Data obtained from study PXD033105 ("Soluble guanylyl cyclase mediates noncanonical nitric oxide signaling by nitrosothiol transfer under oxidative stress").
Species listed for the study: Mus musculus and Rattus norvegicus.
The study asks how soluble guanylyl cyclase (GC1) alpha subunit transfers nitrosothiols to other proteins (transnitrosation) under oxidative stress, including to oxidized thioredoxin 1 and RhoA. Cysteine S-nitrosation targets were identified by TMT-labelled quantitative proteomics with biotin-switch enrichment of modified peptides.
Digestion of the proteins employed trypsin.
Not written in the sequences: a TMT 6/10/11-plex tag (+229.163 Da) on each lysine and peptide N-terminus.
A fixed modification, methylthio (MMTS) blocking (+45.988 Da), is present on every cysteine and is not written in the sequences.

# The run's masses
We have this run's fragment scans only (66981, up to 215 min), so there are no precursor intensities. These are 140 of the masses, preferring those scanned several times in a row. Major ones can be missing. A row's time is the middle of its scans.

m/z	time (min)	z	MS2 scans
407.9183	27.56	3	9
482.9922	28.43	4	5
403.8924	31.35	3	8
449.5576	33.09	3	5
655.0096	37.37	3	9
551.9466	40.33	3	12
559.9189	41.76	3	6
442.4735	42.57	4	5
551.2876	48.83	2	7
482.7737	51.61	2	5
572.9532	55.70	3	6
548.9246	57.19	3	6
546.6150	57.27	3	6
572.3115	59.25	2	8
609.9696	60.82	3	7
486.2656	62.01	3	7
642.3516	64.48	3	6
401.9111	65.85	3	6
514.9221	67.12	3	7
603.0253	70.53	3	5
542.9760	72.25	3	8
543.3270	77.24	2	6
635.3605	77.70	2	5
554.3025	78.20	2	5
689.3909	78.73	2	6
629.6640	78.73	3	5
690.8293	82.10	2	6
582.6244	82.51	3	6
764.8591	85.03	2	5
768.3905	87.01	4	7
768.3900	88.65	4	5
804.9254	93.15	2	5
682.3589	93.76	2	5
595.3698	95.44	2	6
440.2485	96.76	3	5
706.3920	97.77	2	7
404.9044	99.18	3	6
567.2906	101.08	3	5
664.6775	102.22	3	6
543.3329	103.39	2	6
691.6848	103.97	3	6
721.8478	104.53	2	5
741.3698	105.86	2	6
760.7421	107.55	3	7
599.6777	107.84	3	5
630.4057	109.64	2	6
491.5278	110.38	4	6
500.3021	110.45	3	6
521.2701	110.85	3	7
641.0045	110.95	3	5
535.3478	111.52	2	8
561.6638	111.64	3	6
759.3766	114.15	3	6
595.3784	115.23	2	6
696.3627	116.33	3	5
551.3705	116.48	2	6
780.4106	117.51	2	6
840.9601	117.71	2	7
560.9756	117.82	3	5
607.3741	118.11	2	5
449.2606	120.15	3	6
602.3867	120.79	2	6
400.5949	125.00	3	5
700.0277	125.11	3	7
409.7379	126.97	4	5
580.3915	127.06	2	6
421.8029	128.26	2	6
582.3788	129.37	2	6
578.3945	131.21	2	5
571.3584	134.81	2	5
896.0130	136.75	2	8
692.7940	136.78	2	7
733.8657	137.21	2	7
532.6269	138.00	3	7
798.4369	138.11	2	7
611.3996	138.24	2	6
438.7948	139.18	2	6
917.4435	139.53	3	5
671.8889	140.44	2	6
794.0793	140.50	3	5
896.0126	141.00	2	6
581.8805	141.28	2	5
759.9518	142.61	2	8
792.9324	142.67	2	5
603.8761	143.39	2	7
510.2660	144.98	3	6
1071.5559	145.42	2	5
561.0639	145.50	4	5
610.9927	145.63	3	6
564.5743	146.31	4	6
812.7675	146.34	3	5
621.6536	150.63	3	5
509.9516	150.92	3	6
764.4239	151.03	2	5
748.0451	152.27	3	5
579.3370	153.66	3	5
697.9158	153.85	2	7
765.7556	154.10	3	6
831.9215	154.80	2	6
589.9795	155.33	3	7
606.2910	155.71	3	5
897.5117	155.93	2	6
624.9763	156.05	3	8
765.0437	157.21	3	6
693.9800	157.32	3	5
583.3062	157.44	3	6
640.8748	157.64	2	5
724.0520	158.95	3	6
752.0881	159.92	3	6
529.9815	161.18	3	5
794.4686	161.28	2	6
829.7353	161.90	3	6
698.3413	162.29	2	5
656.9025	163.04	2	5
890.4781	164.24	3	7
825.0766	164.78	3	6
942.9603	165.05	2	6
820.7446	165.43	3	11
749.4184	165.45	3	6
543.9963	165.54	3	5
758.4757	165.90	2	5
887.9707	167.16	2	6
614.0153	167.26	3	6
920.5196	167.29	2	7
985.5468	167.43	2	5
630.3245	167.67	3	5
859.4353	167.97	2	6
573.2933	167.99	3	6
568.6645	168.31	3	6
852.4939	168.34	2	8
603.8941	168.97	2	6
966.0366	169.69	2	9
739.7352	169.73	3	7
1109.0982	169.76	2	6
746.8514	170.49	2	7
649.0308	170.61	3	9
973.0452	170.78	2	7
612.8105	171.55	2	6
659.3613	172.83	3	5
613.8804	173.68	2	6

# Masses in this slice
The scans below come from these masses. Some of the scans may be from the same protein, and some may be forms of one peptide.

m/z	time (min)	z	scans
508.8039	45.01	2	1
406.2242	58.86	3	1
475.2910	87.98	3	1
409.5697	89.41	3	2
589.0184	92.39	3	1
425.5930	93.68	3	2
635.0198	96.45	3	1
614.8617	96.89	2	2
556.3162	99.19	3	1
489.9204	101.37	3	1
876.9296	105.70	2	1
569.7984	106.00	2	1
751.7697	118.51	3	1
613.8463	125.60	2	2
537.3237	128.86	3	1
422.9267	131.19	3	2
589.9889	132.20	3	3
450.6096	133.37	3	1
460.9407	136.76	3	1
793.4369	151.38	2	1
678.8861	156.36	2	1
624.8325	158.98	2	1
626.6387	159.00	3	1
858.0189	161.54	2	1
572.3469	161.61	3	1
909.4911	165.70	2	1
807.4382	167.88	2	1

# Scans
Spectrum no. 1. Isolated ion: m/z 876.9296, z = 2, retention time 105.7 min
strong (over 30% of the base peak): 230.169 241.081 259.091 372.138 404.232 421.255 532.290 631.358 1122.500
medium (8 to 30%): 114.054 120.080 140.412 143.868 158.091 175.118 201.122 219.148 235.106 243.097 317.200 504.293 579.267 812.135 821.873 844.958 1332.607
First choice: SSQVPSGSEEDFVR
Probability correct: 90%
Protein: Interleukin-6 receptor subunit beta (Il6st, P40190, Rattus norvegicus)
Peaks accounted for:
immonium F: 120.08
y1-NH3: 158.09
y1: 175.12
intact tag: 230.17
internal EE-H2O: 241.08
internal EE: 259.09
b1: 317.20
b2: 404.23
y3: 421.26
a3: 504.29
b3: 532.29
b4: 631.36
y10: 1122.50
b11: 1332.61

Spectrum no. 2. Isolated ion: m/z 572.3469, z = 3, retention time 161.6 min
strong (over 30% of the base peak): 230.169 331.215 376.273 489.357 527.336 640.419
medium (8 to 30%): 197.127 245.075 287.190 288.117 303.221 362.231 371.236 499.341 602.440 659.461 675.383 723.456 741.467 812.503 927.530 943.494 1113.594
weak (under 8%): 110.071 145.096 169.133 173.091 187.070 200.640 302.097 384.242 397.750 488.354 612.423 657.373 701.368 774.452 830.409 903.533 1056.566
First choice: TPVLTADEGILK
Probability correct: 99%
Protein: Telomerase protein component 1 (Tep1, O08653, Rattus norvegicus)
Peaks accounted for:
internal TA-CO: 145.10
internal PV-CO: 169.13
internal TA: 173.09
internal AD: 187.07
internal PV: 197.13
intact tag: 230.17
internal DE: 245.08
internal TAD: 288.12
internal DEG: 302.10
a1: 303.22
b1: 331.22
y1: 376.27
y2: 489.36
a3: 499.34
b3: 527.34
y3: 602.44
a4: 612.42
b4: 640.42
y4: 659.46
b5-H2O: 723.46
b5: 741.47
b6: 812.50
y6: 903.53
b7: 927.53
b8: 1056.57
b9: 1113.59

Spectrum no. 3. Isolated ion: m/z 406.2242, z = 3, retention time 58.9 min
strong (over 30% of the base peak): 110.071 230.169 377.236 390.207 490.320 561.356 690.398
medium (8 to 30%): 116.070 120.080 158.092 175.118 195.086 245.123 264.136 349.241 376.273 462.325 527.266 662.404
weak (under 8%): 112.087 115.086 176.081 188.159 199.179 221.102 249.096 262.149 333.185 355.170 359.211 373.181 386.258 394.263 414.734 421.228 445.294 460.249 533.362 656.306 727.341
First choice: FIAEHGASR
Probability correct: 99%
Protein: Telomerase protein component 1 (Tep1, O08653, Rattus norvegicus)
Peaks accounted for:
immonium H: 110.07
immonium R-NH3: 112.09
immonium F: 120.08
y1-NH3: 158.09
y1: 175.12
internal HG: 195.09
intact tag: 230.17
y2-NH3: 245.12
y2: 262.15
y5 2+: 264.14
y3: 333.19
a1: 349.24
y7-H2O 2+: 355.17
y4-NH3: 373.18
b1: 377.24
y4: 390.21
a2: 462.33
b2: 490.32
y5: 527.27
a3: 533.36
b3: 561.36
y6: 656.31
a4: 662.40
b4: 690.40
y7: 727.34

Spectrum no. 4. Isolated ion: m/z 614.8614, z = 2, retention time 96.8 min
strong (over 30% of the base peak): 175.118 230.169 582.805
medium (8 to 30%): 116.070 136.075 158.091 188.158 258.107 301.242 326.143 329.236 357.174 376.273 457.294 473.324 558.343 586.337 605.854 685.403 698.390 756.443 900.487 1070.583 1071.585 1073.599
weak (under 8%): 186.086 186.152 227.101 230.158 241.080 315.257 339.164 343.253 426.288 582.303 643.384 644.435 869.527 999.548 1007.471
First choice: VQEVALGQR
Probability correct: 99%
Protein: Telomerase protein component 1 (Tep1, O08653, Rattus norvegicus)
Peaks accounted for:
y1-NH3: 158.09
y1: 175.12
intact tag: 230.17
a1: 301.24
b1: 329.24
internal QEV-H2O: 339.16
internal QEV: 357.17
b2: 457.29
a3: 558.34
b3: 586.34
p-H2O 2+: 605.85
y6: 643.38
b4: 685.40
b5: 756.44
b6: 869.53
y8: 900.49

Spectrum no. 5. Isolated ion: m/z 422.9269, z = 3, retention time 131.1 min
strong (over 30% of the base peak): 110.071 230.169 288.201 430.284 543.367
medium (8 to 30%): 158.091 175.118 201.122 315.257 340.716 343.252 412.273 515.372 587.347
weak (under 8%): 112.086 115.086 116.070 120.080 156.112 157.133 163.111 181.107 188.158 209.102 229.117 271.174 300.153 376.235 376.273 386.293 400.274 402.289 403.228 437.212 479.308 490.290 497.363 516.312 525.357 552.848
First choice: ISLHAIDLR
Probability correct: 99%
Protein: Telomerase protein component 1 (Tep1, O08653, Rattus norvegicus)
Peaks accounted for:
immonium H: 110.07
immonium R-NH3: 112.09
y1-NH3: 158.09
y1: 175.12
internal HA-CO: 181.11
internal SL: 201.12
internal HA: 209.10
internal ID: 229.12
intact tag: 230.17
y2-NH3: 271.17
y2: 288.20
internal AID: 300.15
a1: 315.26
b4 2+: 340.72
b1: 343.25
b5 2+: 376.24
a2: 402.29
y3: 403.23
b2-H2O: 412.27
b2: 430.28
internal HAID: 437.21
b7 2+: 490.29
a3: 515.37
y4: 516.31
b3-H2O: 525.36
b3: 543.37
y5: 587.35

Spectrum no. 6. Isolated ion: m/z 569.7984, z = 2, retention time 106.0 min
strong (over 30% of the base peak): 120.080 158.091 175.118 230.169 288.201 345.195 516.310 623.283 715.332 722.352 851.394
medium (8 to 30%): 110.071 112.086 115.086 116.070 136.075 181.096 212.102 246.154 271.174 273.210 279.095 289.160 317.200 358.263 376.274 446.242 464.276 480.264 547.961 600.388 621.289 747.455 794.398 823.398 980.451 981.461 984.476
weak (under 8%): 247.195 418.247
First choice: DYDVEIR
Probability correct: 99%
Protein: Bis(5'-nucleosyl)-tetraphosphatase [asymmetrical] (Nudt2, Q6PEC0, Rattus norvegicus)
Peaks accounted for:
immonium R-NH3: 112.09
immonium Y: 136.08
y1-NH3: 158.09
y1: 175.12
intact tag: 230.17
y2-NH3: 271.17
internal YD: 279.10
y2: 288.20
a1: 317.20
b1: 345.20
a2: 480.26
y4: 516.31
b3: 623.28
b4: 722.35
y6: 794.40
a5: 823.40
b5: 851.39

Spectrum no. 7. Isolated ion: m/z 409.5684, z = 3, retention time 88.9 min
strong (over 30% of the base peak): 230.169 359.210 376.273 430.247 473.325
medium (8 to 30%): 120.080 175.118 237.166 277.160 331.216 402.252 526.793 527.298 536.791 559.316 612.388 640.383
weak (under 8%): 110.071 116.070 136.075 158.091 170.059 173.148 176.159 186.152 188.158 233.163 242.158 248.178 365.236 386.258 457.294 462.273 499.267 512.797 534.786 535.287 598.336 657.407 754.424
First choice: ELDLPTGPR
Probability correct: 90%
Protein: Telomerase protein component 1 (Tep1, O08653, Rattus norvegicus)
Peaks accounted for:
y1-NH3: 158.09
y1: 175.12
a1: 331.22
b1: 359.21
y4: 430.25
y5: 527.30
y6: 640.38

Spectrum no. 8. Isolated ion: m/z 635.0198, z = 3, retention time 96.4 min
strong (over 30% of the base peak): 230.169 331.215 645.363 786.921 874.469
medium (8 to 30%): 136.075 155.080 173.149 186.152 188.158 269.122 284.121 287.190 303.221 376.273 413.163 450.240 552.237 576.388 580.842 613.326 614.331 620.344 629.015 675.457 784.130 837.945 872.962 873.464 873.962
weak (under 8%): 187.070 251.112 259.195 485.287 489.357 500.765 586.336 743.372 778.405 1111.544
First choice: TPGEEREAEVSLK
Probability correct: 99%
Protein: PC4 and SFRS1-interacting protein (Psip1, Q812D1, Rattus norvegicus)
Peaks accounted for:
internal PG: 155.08
internal GE: 187.07
intact tag: 230.17
internal PGE: 284.12
a1: 303.22
b1: 331.22
y1: 376.27
internal PGEE: 413.16
b6 2+: 450.24
b3: 485.29
y2: 489.36
y3: 576.39
y8 2+: 580.84
a4: 586.34
b4: 614.33
p-H2O 3+: 629.02
y9 2+: 645.36
y4: 675.46
b5: 743.37
y12-NH3 2+: 778.41
y12 2+: 786.92

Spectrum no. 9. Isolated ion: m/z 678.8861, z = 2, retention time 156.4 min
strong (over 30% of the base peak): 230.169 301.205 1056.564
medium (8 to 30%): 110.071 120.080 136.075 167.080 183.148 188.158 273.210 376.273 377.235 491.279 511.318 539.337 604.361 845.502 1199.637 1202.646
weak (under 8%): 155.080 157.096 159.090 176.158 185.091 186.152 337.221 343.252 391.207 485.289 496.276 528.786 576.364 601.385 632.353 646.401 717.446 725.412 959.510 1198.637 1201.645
First choice: APSFWYK
Probability correct: 99%
Protein: Interleukin-6 receptor subunit beta (Il6st, P40190, Rattus norvegicus)
Peaks accounted for:
immonium F: 120.08
immonium Y: 136.08
immonium W: 159.09
intact tag: 230.17
a1: 273.21
b1: 301.21
y1: 376.27
b3: 485.29
y6 2+: 528.79
y2: 539.34
a4: 604.36
b4: 632.35
y3: 725.41
y5: 959.51
y6: 1056.56

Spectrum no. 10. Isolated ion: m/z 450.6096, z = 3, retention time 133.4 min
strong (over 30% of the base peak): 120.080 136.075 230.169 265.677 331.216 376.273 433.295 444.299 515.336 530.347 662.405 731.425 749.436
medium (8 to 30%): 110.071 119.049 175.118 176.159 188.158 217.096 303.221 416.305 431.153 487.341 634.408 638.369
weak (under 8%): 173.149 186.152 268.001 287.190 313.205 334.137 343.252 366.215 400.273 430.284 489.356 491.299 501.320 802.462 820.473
First choice: TLAFSAPGK
Probability correct: 99%
Protein: Telomerase protein component 1 (Tep1, O08653, Rattus norvegicus)
Peaks accounted for:
immonium F: 120.08
intact tag: 230.17
y3 2+: 265.68
a1: 303.22
b1: 331.22
y1: 376.27
a2: 416.31
y2: 433.30
b2: 444.30
a3: 487.34
b3: 515.34
y3: 530.35
a4: 634.41
b4: 662.41
b5-H2O: 731.43
b5: 749.44
b6-H2O: 802.46
b6: 820.47

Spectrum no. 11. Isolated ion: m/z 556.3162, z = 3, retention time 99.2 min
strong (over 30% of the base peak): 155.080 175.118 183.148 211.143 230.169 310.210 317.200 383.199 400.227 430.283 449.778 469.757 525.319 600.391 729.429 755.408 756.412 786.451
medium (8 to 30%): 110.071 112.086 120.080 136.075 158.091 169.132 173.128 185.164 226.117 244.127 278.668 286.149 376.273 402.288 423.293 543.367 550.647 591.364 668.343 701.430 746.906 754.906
First choice: SLLGEGPVERPGAR
Probability correct: 99%
Protein: Telomerase protein component 1 (Tep1, O08653, Rattus norvegicus)
Peaks accounted for:
immonium R-NH3: 112.09
internal GP: 155.08
y1-NH3: 158.09
y1: 175.12
internal PGA: 226.12
intact tag: 230.17
y5 2+: 278.67
y3-NH3: 286.15
b1: 317.20
y4-NH3: 383.20
y4: 400.23
a2: 402.29
b2: 430.28
y9 2+: 469.76
b3: 543.37
b4: 600.39
y6-NH3: 668.34
a5: 701.43
b5: 729.43
b6: 786.45

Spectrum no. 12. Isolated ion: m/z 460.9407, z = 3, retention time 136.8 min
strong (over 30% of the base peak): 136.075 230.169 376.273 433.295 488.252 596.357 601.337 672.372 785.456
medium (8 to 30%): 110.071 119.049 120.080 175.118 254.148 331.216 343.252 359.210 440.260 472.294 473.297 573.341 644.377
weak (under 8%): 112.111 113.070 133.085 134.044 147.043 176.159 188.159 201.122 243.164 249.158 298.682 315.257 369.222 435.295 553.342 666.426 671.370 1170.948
First choice: EELALYGK
Probability correct: 99%
Protein: Telomerase protein component 1 (Tep1, O08653, Rattus norvegicus)
Peaks accounted for:
immonium Y: 136.08
intact tag: 230.17
y3 2+: 298.68
a1: 331.22
b1: 359.21
y1: 376.27
y2: 433.30
b2: 488.25
a3: 573.34
y3: 596.36
b3: 601.34
a4: 644.38
b4: 672.37
b5: 785.46

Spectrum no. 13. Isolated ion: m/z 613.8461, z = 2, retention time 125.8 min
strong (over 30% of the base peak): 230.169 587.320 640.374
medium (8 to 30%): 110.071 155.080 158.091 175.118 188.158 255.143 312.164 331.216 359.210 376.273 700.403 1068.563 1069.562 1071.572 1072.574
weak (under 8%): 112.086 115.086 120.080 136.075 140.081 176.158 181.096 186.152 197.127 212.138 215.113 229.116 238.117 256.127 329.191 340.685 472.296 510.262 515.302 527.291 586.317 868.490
The same neutral mass as scan 7, at another charge, but 37 min later. Recurring here: scan 7's b1, y1, y5 and y6.
First choice: ELDLPTGPR
Probability correct: 99%
Protein: Telomerase protein component 1 (Tep1, O08653, Rattus norvegicus)
Peaks accounted for:
immonium R-NH3: 112.09
internal GP: 155.08
y1-NH3: 158.09
y1: 175.12
internal LD: 229.12
intact tag: 230.17
internal PTG-H2O: 238.12
y2-NH3: 255.14
internal PTG: 256.13
y3-NH3: 312.16
y3: 329.19
a1: 331.22
b1: 359.21
b2: 472.30
y5-NH3: 510.26
y5: 527.29
b3: 587.32
y6: 640.37
b4: 700.40
y8: 868.49

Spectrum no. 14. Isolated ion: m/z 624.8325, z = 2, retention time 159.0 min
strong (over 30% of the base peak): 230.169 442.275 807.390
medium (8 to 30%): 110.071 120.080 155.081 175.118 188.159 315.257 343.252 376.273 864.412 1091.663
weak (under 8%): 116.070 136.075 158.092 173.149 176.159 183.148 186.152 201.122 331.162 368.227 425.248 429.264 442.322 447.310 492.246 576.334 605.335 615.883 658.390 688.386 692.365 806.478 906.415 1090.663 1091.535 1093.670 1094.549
First choice: LCLSDGPLR
Probability correct: 99%
Protein: Telomerase protein component 1 (Tep1, O08653, Rattus norvegicus)
Peaks accounted for:
internal GP: 155.08
y1-NH3: 158.09
y1: 175.12
internal LS: 201.12
intact tag: 230.17
a1: 315.26
b1: 343.25
y3-NH3: 368.23
y4-NH3: 425.25
y4: 442.28
b2: 492.25
b3: 605.34
b4: 692.37
b5: 807.39
b6: 864.41
y8: 906.42

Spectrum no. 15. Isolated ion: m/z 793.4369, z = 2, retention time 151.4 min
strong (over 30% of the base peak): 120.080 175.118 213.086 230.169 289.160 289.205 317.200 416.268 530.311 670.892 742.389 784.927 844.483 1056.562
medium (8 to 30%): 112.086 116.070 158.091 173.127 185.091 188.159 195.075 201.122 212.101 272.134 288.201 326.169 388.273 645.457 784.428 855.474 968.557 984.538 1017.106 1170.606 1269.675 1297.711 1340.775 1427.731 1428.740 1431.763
First choice: SVNPDILSLENR
Probability correct: 99%
Protein: Telomerase protein component 1 (Tep1, O08653, Rattus norvegicus)
Peaks accounted for:
immonium R-NH3: 112.09
y1-NH3: 158.09
internal LS-CO: 173.13
y1: 175.12
internal PD-CO: 185.09
internal LS: 201.12
internal NP: 212.10
internal PD: 213.09
intact tag: 230.17
y2-NH3: 272.13
y2: 289.16
a1: 289.21
b1: 317.20
internal PDI: 326.17
a2: 388.27
b2: 416.27
b3: 530.31
b5: 742.39
p-H2O 2+: 784.43
p-NH3 2+: 784.93
y7: 844.48
b6: 855.47
b7: 968.56
y9: 1056.56
y10: 1170.61
y11: 1269.68
b10: 1297.71

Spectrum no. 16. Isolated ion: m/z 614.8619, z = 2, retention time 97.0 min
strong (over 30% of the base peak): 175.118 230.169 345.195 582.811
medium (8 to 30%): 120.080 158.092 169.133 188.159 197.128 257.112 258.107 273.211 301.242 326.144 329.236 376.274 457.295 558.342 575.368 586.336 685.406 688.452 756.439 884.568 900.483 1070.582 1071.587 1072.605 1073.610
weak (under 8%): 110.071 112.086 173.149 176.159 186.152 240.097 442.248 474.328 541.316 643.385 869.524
Same precursor as scan 4 and at about the same time. Recurring here: scan 4's b2, b3, b4, b5, b6, y1, y6 and y8.
First choice: VQEVALGQR
Probability correct: 99%
Protein: Telomerase protein component 1 (Tep1, O08653, Rattus norvegicus)
Peaks accounted for:
immonium R-NH3: 112.09
y1-NH3: 158.09
y1: 175.12
intact tag: 230.17
a1: 301.24
b1: 329.24
b2: 457.30
a3: 558.34
b3: 586.34
y6: 643.39
b4: 685.41
b5: 756.44
b6: 869.52
y8: 900.48

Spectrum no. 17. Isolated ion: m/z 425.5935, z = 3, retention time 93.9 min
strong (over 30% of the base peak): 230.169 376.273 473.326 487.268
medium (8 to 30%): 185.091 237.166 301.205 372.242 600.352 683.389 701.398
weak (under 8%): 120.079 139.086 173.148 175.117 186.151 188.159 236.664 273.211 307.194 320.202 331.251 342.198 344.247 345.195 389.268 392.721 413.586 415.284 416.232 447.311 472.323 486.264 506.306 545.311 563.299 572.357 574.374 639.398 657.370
First choice: AADITTPK
Probability correct: 99%
Protein: PC4 and SFRS1-interacting protein (Psip1, Q812D1, Rattus norvegicus)
Peaks accounted for:
intact tag: 230.17
y2 2+: 237.17
a1: 273.21
b1: 301.21
a2: 344.25
b2: 372.24
y1: 376.27
y2: 473.33
b3: 487.27
a4: 572.36
y3: 574.37
b4: 600.35
b5-H2O: 683.39
b5: 701.40

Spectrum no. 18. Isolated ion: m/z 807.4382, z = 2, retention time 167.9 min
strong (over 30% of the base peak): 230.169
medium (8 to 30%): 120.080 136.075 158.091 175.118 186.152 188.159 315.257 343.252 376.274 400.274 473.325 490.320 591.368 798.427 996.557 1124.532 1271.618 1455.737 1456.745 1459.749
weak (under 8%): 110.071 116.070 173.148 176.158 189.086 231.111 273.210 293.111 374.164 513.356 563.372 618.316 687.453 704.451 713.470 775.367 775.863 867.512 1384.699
First choice: LFTLYEQVSER
Probability correct: 99%
Protein: Telomerase protein component 1 (Tep1, O08653, Rattus norvegicus)
Peaks accounted for:
immonium F: 120.08
immonium Y: 136.08
y1-NH3: 158.09
y1: 175.12
intact tag: 230.17
internal YE: 293.11
a1: 315.26
b1: 343.25
y3-NH3: 374.16
b2: 490.32
a3: 563.37
b3: 591.37
y5: 618.32
b4: 704.45
p-H2O 2+: 798.43
b5: 867.51
b6: 996.56
y10: 1271.62

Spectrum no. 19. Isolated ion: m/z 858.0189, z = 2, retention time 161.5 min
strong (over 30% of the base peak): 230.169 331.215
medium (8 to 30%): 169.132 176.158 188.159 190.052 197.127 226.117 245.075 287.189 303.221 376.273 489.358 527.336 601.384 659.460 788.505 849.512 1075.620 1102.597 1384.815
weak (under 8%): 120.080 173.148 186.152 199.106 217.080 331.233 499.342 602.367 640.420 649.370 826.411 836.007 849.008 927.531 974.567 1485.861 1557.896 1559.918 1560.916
Same neutral mass as scan 2, at another charge and at about the same time. Recurring here: scan 2's b1, b3, b4, b7, y1, y2 and y4.
First choice: TPVLTADEGILK
Probability correct: 99%
Protein: Telomerase protein component 1 (Tep1, O08653, Rattus norvegicus)
Peaks accounted for:
internal PV-CO: 169.13
internal PV: 197.13
internal DE-CO: 217.08
intact tag: 230.17
internal DE: 245.08
a1: 303.22
b1: 331.22
y1: 376.27
y2: 489.36
a3: 499.34
b3: 527.34
b4: 640.42
y4: 659.46
y5: 788.51
p-H2O 2+: 849.01
p-NH3 2+: 849.51
b7: 927.53
y7: 974.57
y8: 1075.62
y11: 1384.82

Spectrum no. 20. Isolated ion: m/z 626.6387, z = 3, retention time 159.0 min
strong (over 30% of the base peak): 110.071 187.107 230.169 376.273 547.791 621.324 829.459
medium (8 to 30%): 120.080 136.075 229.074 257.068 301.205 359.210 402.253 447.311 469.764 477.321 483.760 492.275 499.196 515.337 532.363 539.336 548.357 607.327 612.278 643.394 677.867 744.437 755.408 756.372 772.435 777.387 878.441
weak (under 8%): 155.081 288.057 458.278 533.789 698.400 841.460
First choice: ATLQEGHQFLCSTPA
Probability correct: 99%
Protein: Bis(5'-nucleosyl)-tetraphosphatase [asymmetrical] (Nudt2, Q6PEC0, Rattus norvegicus)
Peaks accounted for:
immonium H: 110.07
immonium F: 120.08
y2: 187.11
intact tag: 230.17
b1: 301.21
b2: 402.25
b7 2+: 483.76
b3: 515.34
b8 2+: 547.79
b9 2+: 621.32
b4: 643.39
b10 2+: 677.87
a5: 744.44
b5-NH3: 755.41
b5: 772.44
b6: 829.46

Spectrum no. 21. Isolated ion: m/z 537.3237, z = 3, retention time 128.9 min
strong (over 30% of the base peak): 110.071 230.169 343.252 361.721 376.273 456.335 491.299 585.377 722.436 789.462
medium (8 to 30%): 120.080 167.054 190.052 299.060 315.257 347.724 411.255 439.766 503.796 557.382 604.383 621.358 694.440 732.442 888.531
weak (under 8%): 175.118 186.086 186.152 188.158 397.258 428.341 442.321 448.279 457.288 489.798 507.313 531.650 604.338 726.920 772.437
First choice: LLEHVGQLDK
Probability correct: 99%
Protein: Telomerase protein component 1 (Tep1, O08653, Rattus norvegicus)
Peaks accounted for:
immonium H: 110.07
internal GQ: 186.09
intact tag: 230.17
a1: 315.26
b1: 343.25
b4 2+: 361.72
y1: 376.27
b5 2+: 411.26
a2: 428.34
b6 2+: 439.77
b2: 456.34
y2: 491.30
b7 2+: 503.80
p-NH3 3+: 531.65
a3: 557.38
b3: 585.38
y3: 604.38
a4: 694.44
b4: 722.44
y4: 732.44
y5-NH3: 772.44
y5: 789.46
y6: 888.53

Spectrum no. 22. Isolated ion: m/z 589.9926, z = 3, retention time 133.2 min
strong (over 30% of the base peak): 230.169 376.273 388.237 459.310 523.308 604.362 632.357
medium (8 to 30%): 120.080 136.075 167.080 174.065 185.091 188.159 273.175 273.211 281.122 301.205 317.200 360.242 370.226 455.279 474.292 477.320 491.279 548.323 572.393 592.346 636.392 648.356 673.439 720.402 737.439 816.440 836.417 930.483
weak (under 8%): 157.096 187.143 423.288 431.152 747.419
First choice: ASPFPSNTTLM[+15.9949]K
Probability correct: 99%
Protein: Telomerase protein component 1 (Tep1, O08653, Rattus norvegicus)
Peaks accounted for:
immonium F: 120.08
internal SP-CO: 157.10
internal SP-H2O: 167.08
internal SP: 185.09
intact tag: 230.17
a1: 273.21
b1: 301.21
a2: 360.24
b2-H2O: 370.23
y1: 376.27
b2: 388.24
y2-CH4SO: 459.31
y2: 523.31
y3-CH4SO: 572.39
a4: 604.36
b4: 632.36
y3: 636.39
y4-CH4SO: 673.44
y4: 737.44
b6: 816.44
b7: 930.48

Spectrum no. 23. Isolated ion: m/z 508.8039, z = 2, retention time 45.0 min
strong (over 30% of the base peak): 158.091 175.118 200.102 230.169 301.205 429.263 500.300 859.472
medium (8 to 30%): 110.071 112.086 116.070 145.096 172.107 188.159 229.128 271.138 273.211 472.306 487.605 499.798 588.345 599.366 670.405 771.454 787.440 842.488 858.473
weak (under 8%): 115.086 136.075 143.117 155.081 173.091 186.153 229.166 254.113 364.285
First choice: AQAVATAR
Probability correct: 99%
Protein: Telomerase protein component 1 (Tep1, O08653, Rattus norvegicus)
Peaks accounted for:
immonium R-NH3: 112.09
internal AT-CO: 145.10
internal AT-H2O: 155.08
y1-NH3: 158.09
internal QA-CO: 172.11
internal AT: 173.09
y1: 175.12
internal QA: 200.10
y2-NH3: 229.13
intact tag: 230.17
a1: 273.21
b1: 301.21
b2: 429.26
a3: 472.31
p-H2O 2+: 499.80
b3: 500.30
y6: 588.35
b4: 599.37
b5: 670.41
b6: 771.45
b7: 842.49

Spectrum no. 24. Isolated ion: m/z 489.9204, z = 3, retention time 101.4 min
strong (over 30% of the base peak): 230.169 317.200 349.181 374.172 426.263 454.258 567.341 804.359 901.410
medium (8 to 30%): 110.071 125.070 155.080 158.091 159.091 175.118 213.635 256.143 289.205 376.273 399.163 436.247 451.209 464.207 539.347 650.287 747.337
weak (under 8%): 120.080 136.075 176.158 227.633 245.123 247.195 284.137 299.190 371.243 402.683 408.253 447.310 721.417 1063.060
First choice: SHLPGPWDSSR
Probability correct: 99%
Protein: Telomerase protein component 1 (Tep1, O08653, Rattus norvegicus)
Peaks accounted for:
immonium H: 110.07
internal PG: 155.08
y1-NH3: 158.09
immonium W: 159.09
y1: 175.12
b2 2+: 227.63
intact tag: 230.17
y2-NH3: 245.12
internal PW-CO: 256.14
internal PW: 284.14
a1: 289.21
b1: 317.20
y3: 349.18
y6 2+: 374.17
internal PWD: 399.16
y7 2+: 402.68
a2: 426.26
b2-H2O: 436.25
y8 2+: 451.21
b2: 454.26
y4: 464.21
a3: 539.35
b3: 567.34
y5: 650.29
b5: 721.42
y6: 747.34
y7: 804.36
y8: 901.41

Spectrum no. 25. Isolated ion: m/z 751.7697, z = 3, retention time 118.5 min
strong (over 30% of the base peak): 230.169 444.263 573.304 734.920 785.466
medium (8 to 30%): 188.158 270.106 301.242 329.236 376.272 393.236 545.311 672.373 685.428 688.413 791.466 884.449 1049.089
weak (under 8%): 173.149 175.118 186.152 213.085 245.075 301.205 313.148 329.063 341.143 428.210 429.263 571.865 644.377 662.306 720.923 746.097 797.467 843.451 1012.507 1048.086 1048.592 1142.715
First choice: VDEVPDGAVKPPTNK
Probability correct: 99%
Protein: PC4 and SFRS1-interacting protein (Psip1, Q812D1, Rattus norvegicus)
Peaks accounted for:
internal PD: 213.09
intact tag: 230.17
internal DE: 245.08
internal PDG: 270.11
a1: 301.24
internal PTN: 313.15
b1: 329.24
internal PDGA: 341.14
y1: 376.27
y5 2+: 393.24
b2: 444.26
a3: 545.31
y6 2+: 571.87
b3: 573.30
a4: 644.38
b4: 672.37
y9 2+: 685.43
y4: 688.41
b10 2+: 734.92
p-NH3 3+: 746.10
y5: 785.47
y11 2+: 791.47
internal PDGAVK: 797.47
b6: 884.45
b8: 1012.51
y6: 1142.72

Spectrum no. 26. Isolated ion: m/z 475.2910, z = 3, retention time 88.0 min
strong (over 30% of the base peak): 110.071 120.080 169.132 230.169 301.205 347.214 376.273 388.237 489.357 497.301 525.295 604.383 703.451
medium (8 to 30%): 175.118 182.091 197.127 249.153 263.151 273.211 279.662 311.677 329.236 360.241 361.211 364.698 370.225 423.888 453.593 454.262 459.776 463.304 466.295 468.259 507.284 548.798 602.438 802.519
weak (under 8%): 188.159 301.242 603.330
First choice: ASHPVVDLK
Probability correct: 99%
Protein: Interleukin-6 receptor subunit beta (Il6st, P40190, Rattus norvegicus)
Peaks accounted for:
immonium H: 110.07
internal PV-CO: 169.13
internal PV: 197.13
intact tag: 230.17
b3 2+: 263.15
a1: 273.21
b1: 301.21
b4 2+: 311.68
a2: 360.24
b5 2+: 361.21
b2-H2O: 370.23
y1: 376.27
b2: 388.24
b7 2+: 468.26
y2: 489.36
a3: 497.30
b3-H2O: 507.28
b3: 525.30
y3: 604.38
y4: 703.45
y5: 802.52

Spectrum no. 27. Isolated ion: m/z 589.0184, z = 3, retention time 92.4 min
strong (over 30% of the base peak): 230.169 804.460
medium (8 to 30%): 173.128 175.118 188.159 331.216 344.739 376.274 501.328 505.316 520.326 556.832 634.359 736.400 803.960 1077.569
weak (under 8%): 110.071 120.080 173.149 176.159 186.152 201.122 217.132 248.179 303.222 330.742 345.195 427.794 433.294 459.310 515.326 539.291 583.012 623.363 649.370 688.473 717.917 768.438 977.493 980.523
First choice: TKPPFSESGK
Probability correct: 99%
Protein: Telomerase protein component 1 (Tep1, O08653, Rattus norvegicus)
Peaks accounted for:
immonium F: 120.08
intact tag: 230.17
a1: 303.22
b1: 331.22
b2 2+: 344.74
y1: 376.27
y2: 433.29
b5 2+: 515.33
y3: 520.33
y8 2+: 539.29
p-H2O 3+: 583.01
b7 2+: 623.36
y4: 649.37
b2: 688.47
y9 2+: 717.92
y5: 736.40
y7: 980.52
y8: 1077.57

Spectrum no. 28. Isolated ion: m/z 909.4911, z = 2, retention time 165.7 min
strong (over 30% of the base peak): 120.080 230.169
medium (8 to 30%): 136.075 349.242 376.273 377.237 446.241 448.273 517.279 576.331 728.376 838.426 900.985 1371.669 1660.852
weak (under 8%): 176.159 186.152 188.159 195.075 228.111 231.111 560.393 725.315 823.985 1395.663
First choice: FAQFDEYQLAK
Probability correct: 99%
Protein: Telomerase protein component 1 (Tep1, O08653, Rattus norvegicus)
Peaks accounted for:
immonium F: 120.08
immonium Y: 136.08
intact tag: 230.17
a1: 349.24
y1: 376.27
b1: 377.24
b2: 448.27
y3: 560.39
b3: 576.33
b5: 838.43
p-NH3 2+: 900.99
b9: 1371.67

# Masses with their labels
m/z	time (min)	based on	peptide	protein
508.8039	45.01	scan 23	AQAVATAR	Tep1
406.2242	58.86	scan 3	FIAEHGASR	Tep1
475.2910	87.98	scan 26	ASHPVVDLK	Il6st
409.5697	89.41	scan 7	ELDLPTGPR	Tep1
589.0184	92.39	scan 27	TKPPFSESGK	Tep1
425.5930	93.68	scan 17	AADITTPK	Psip1
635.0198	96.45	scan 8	TPGEEREAEVSLK	Psip1
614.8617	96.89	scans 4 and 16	VQEVALGQR	Tep1
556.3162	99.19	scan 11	SLLGEGPVERPGAR	Tep1
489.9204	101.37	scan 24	SHLPGPWDSSR	Tep1
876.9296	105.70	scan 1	SSQVPSGSEEDFVR	Il6st
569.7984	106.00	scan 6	DYDVEIR	Nudt2
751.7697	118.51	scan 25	VDEVPDGAVKPPTNK	Psip1
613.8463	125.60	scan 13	ELDLPTGPR	Tep1
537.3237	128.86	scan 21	LLEHVGQLDK	Tep1
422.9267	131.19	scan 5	ISLHAIDLR	Tep1
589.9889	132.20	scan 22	ASPFPSNTTLM[+15.9949]K	Tep1
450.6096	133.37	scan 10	TLAFSAPGK	Tep1
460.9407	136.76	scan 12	EELALYGK	Tep1
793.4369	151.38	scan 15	SVNPDILSLENR	Tep1
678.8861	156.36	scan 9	APSFWYK	Il6st
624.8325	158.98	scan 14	LCLSDGPLR	Tep1
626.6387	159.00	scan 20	ATLQEGHQFLCSTPA	Nudt2
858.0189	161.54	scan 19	TPVLTADEGILK	Tep1
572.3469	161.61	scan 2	TPVLTADEGILK	Tep1
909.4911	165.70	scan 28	FAQFDEYQLAK	Tep1
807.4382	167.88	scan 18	LFTLYEQVSER	Tep1

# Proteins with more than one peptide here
- Scans 1, 9 and 26: 3 peptides of Interleukin-6 receptor subunit beta (Il6st, P40190, Rattus norvegicus). These scans cover residues 328-334, 422-430 and 833-846 of its 918 residues.
- Scans 2, 3, 4, 5, 7, 10, 11, 12, 13, 14, 15, 16, 18, 19, 21, 22, 23, 24, 27 and 28: 17 peptides of Telomerase protein component 1 (Tep1, O08653, Rattus norvegicus). These scans cover residues 39-50, 165-173, 184-192, 377-387, 408-417, 485-495, 594-605, 744-755, 856-874, 947-955, 1345-1352, 1387-1397, 1488-1510, 1858-1866 and 2320-2327 of its 2629 residues.
- Scans 6 and 20: 2 peptides of Bis(5'-nucleosyl)-tetraphosphatase [asymmetrical] (Nudt2, Q6PEC0, Rattus norvegicus). These scans cover residues 100-106 and 133-147 of its 147 residues.
- Scans 8, 17 and 25: 3 peptides of PC4 and SFRS1-interacting protein (Psip1, Q812D1, Rattus norvegicus). These scans cover residues 25-39, 136-143 and 510-522 of its 528 residues.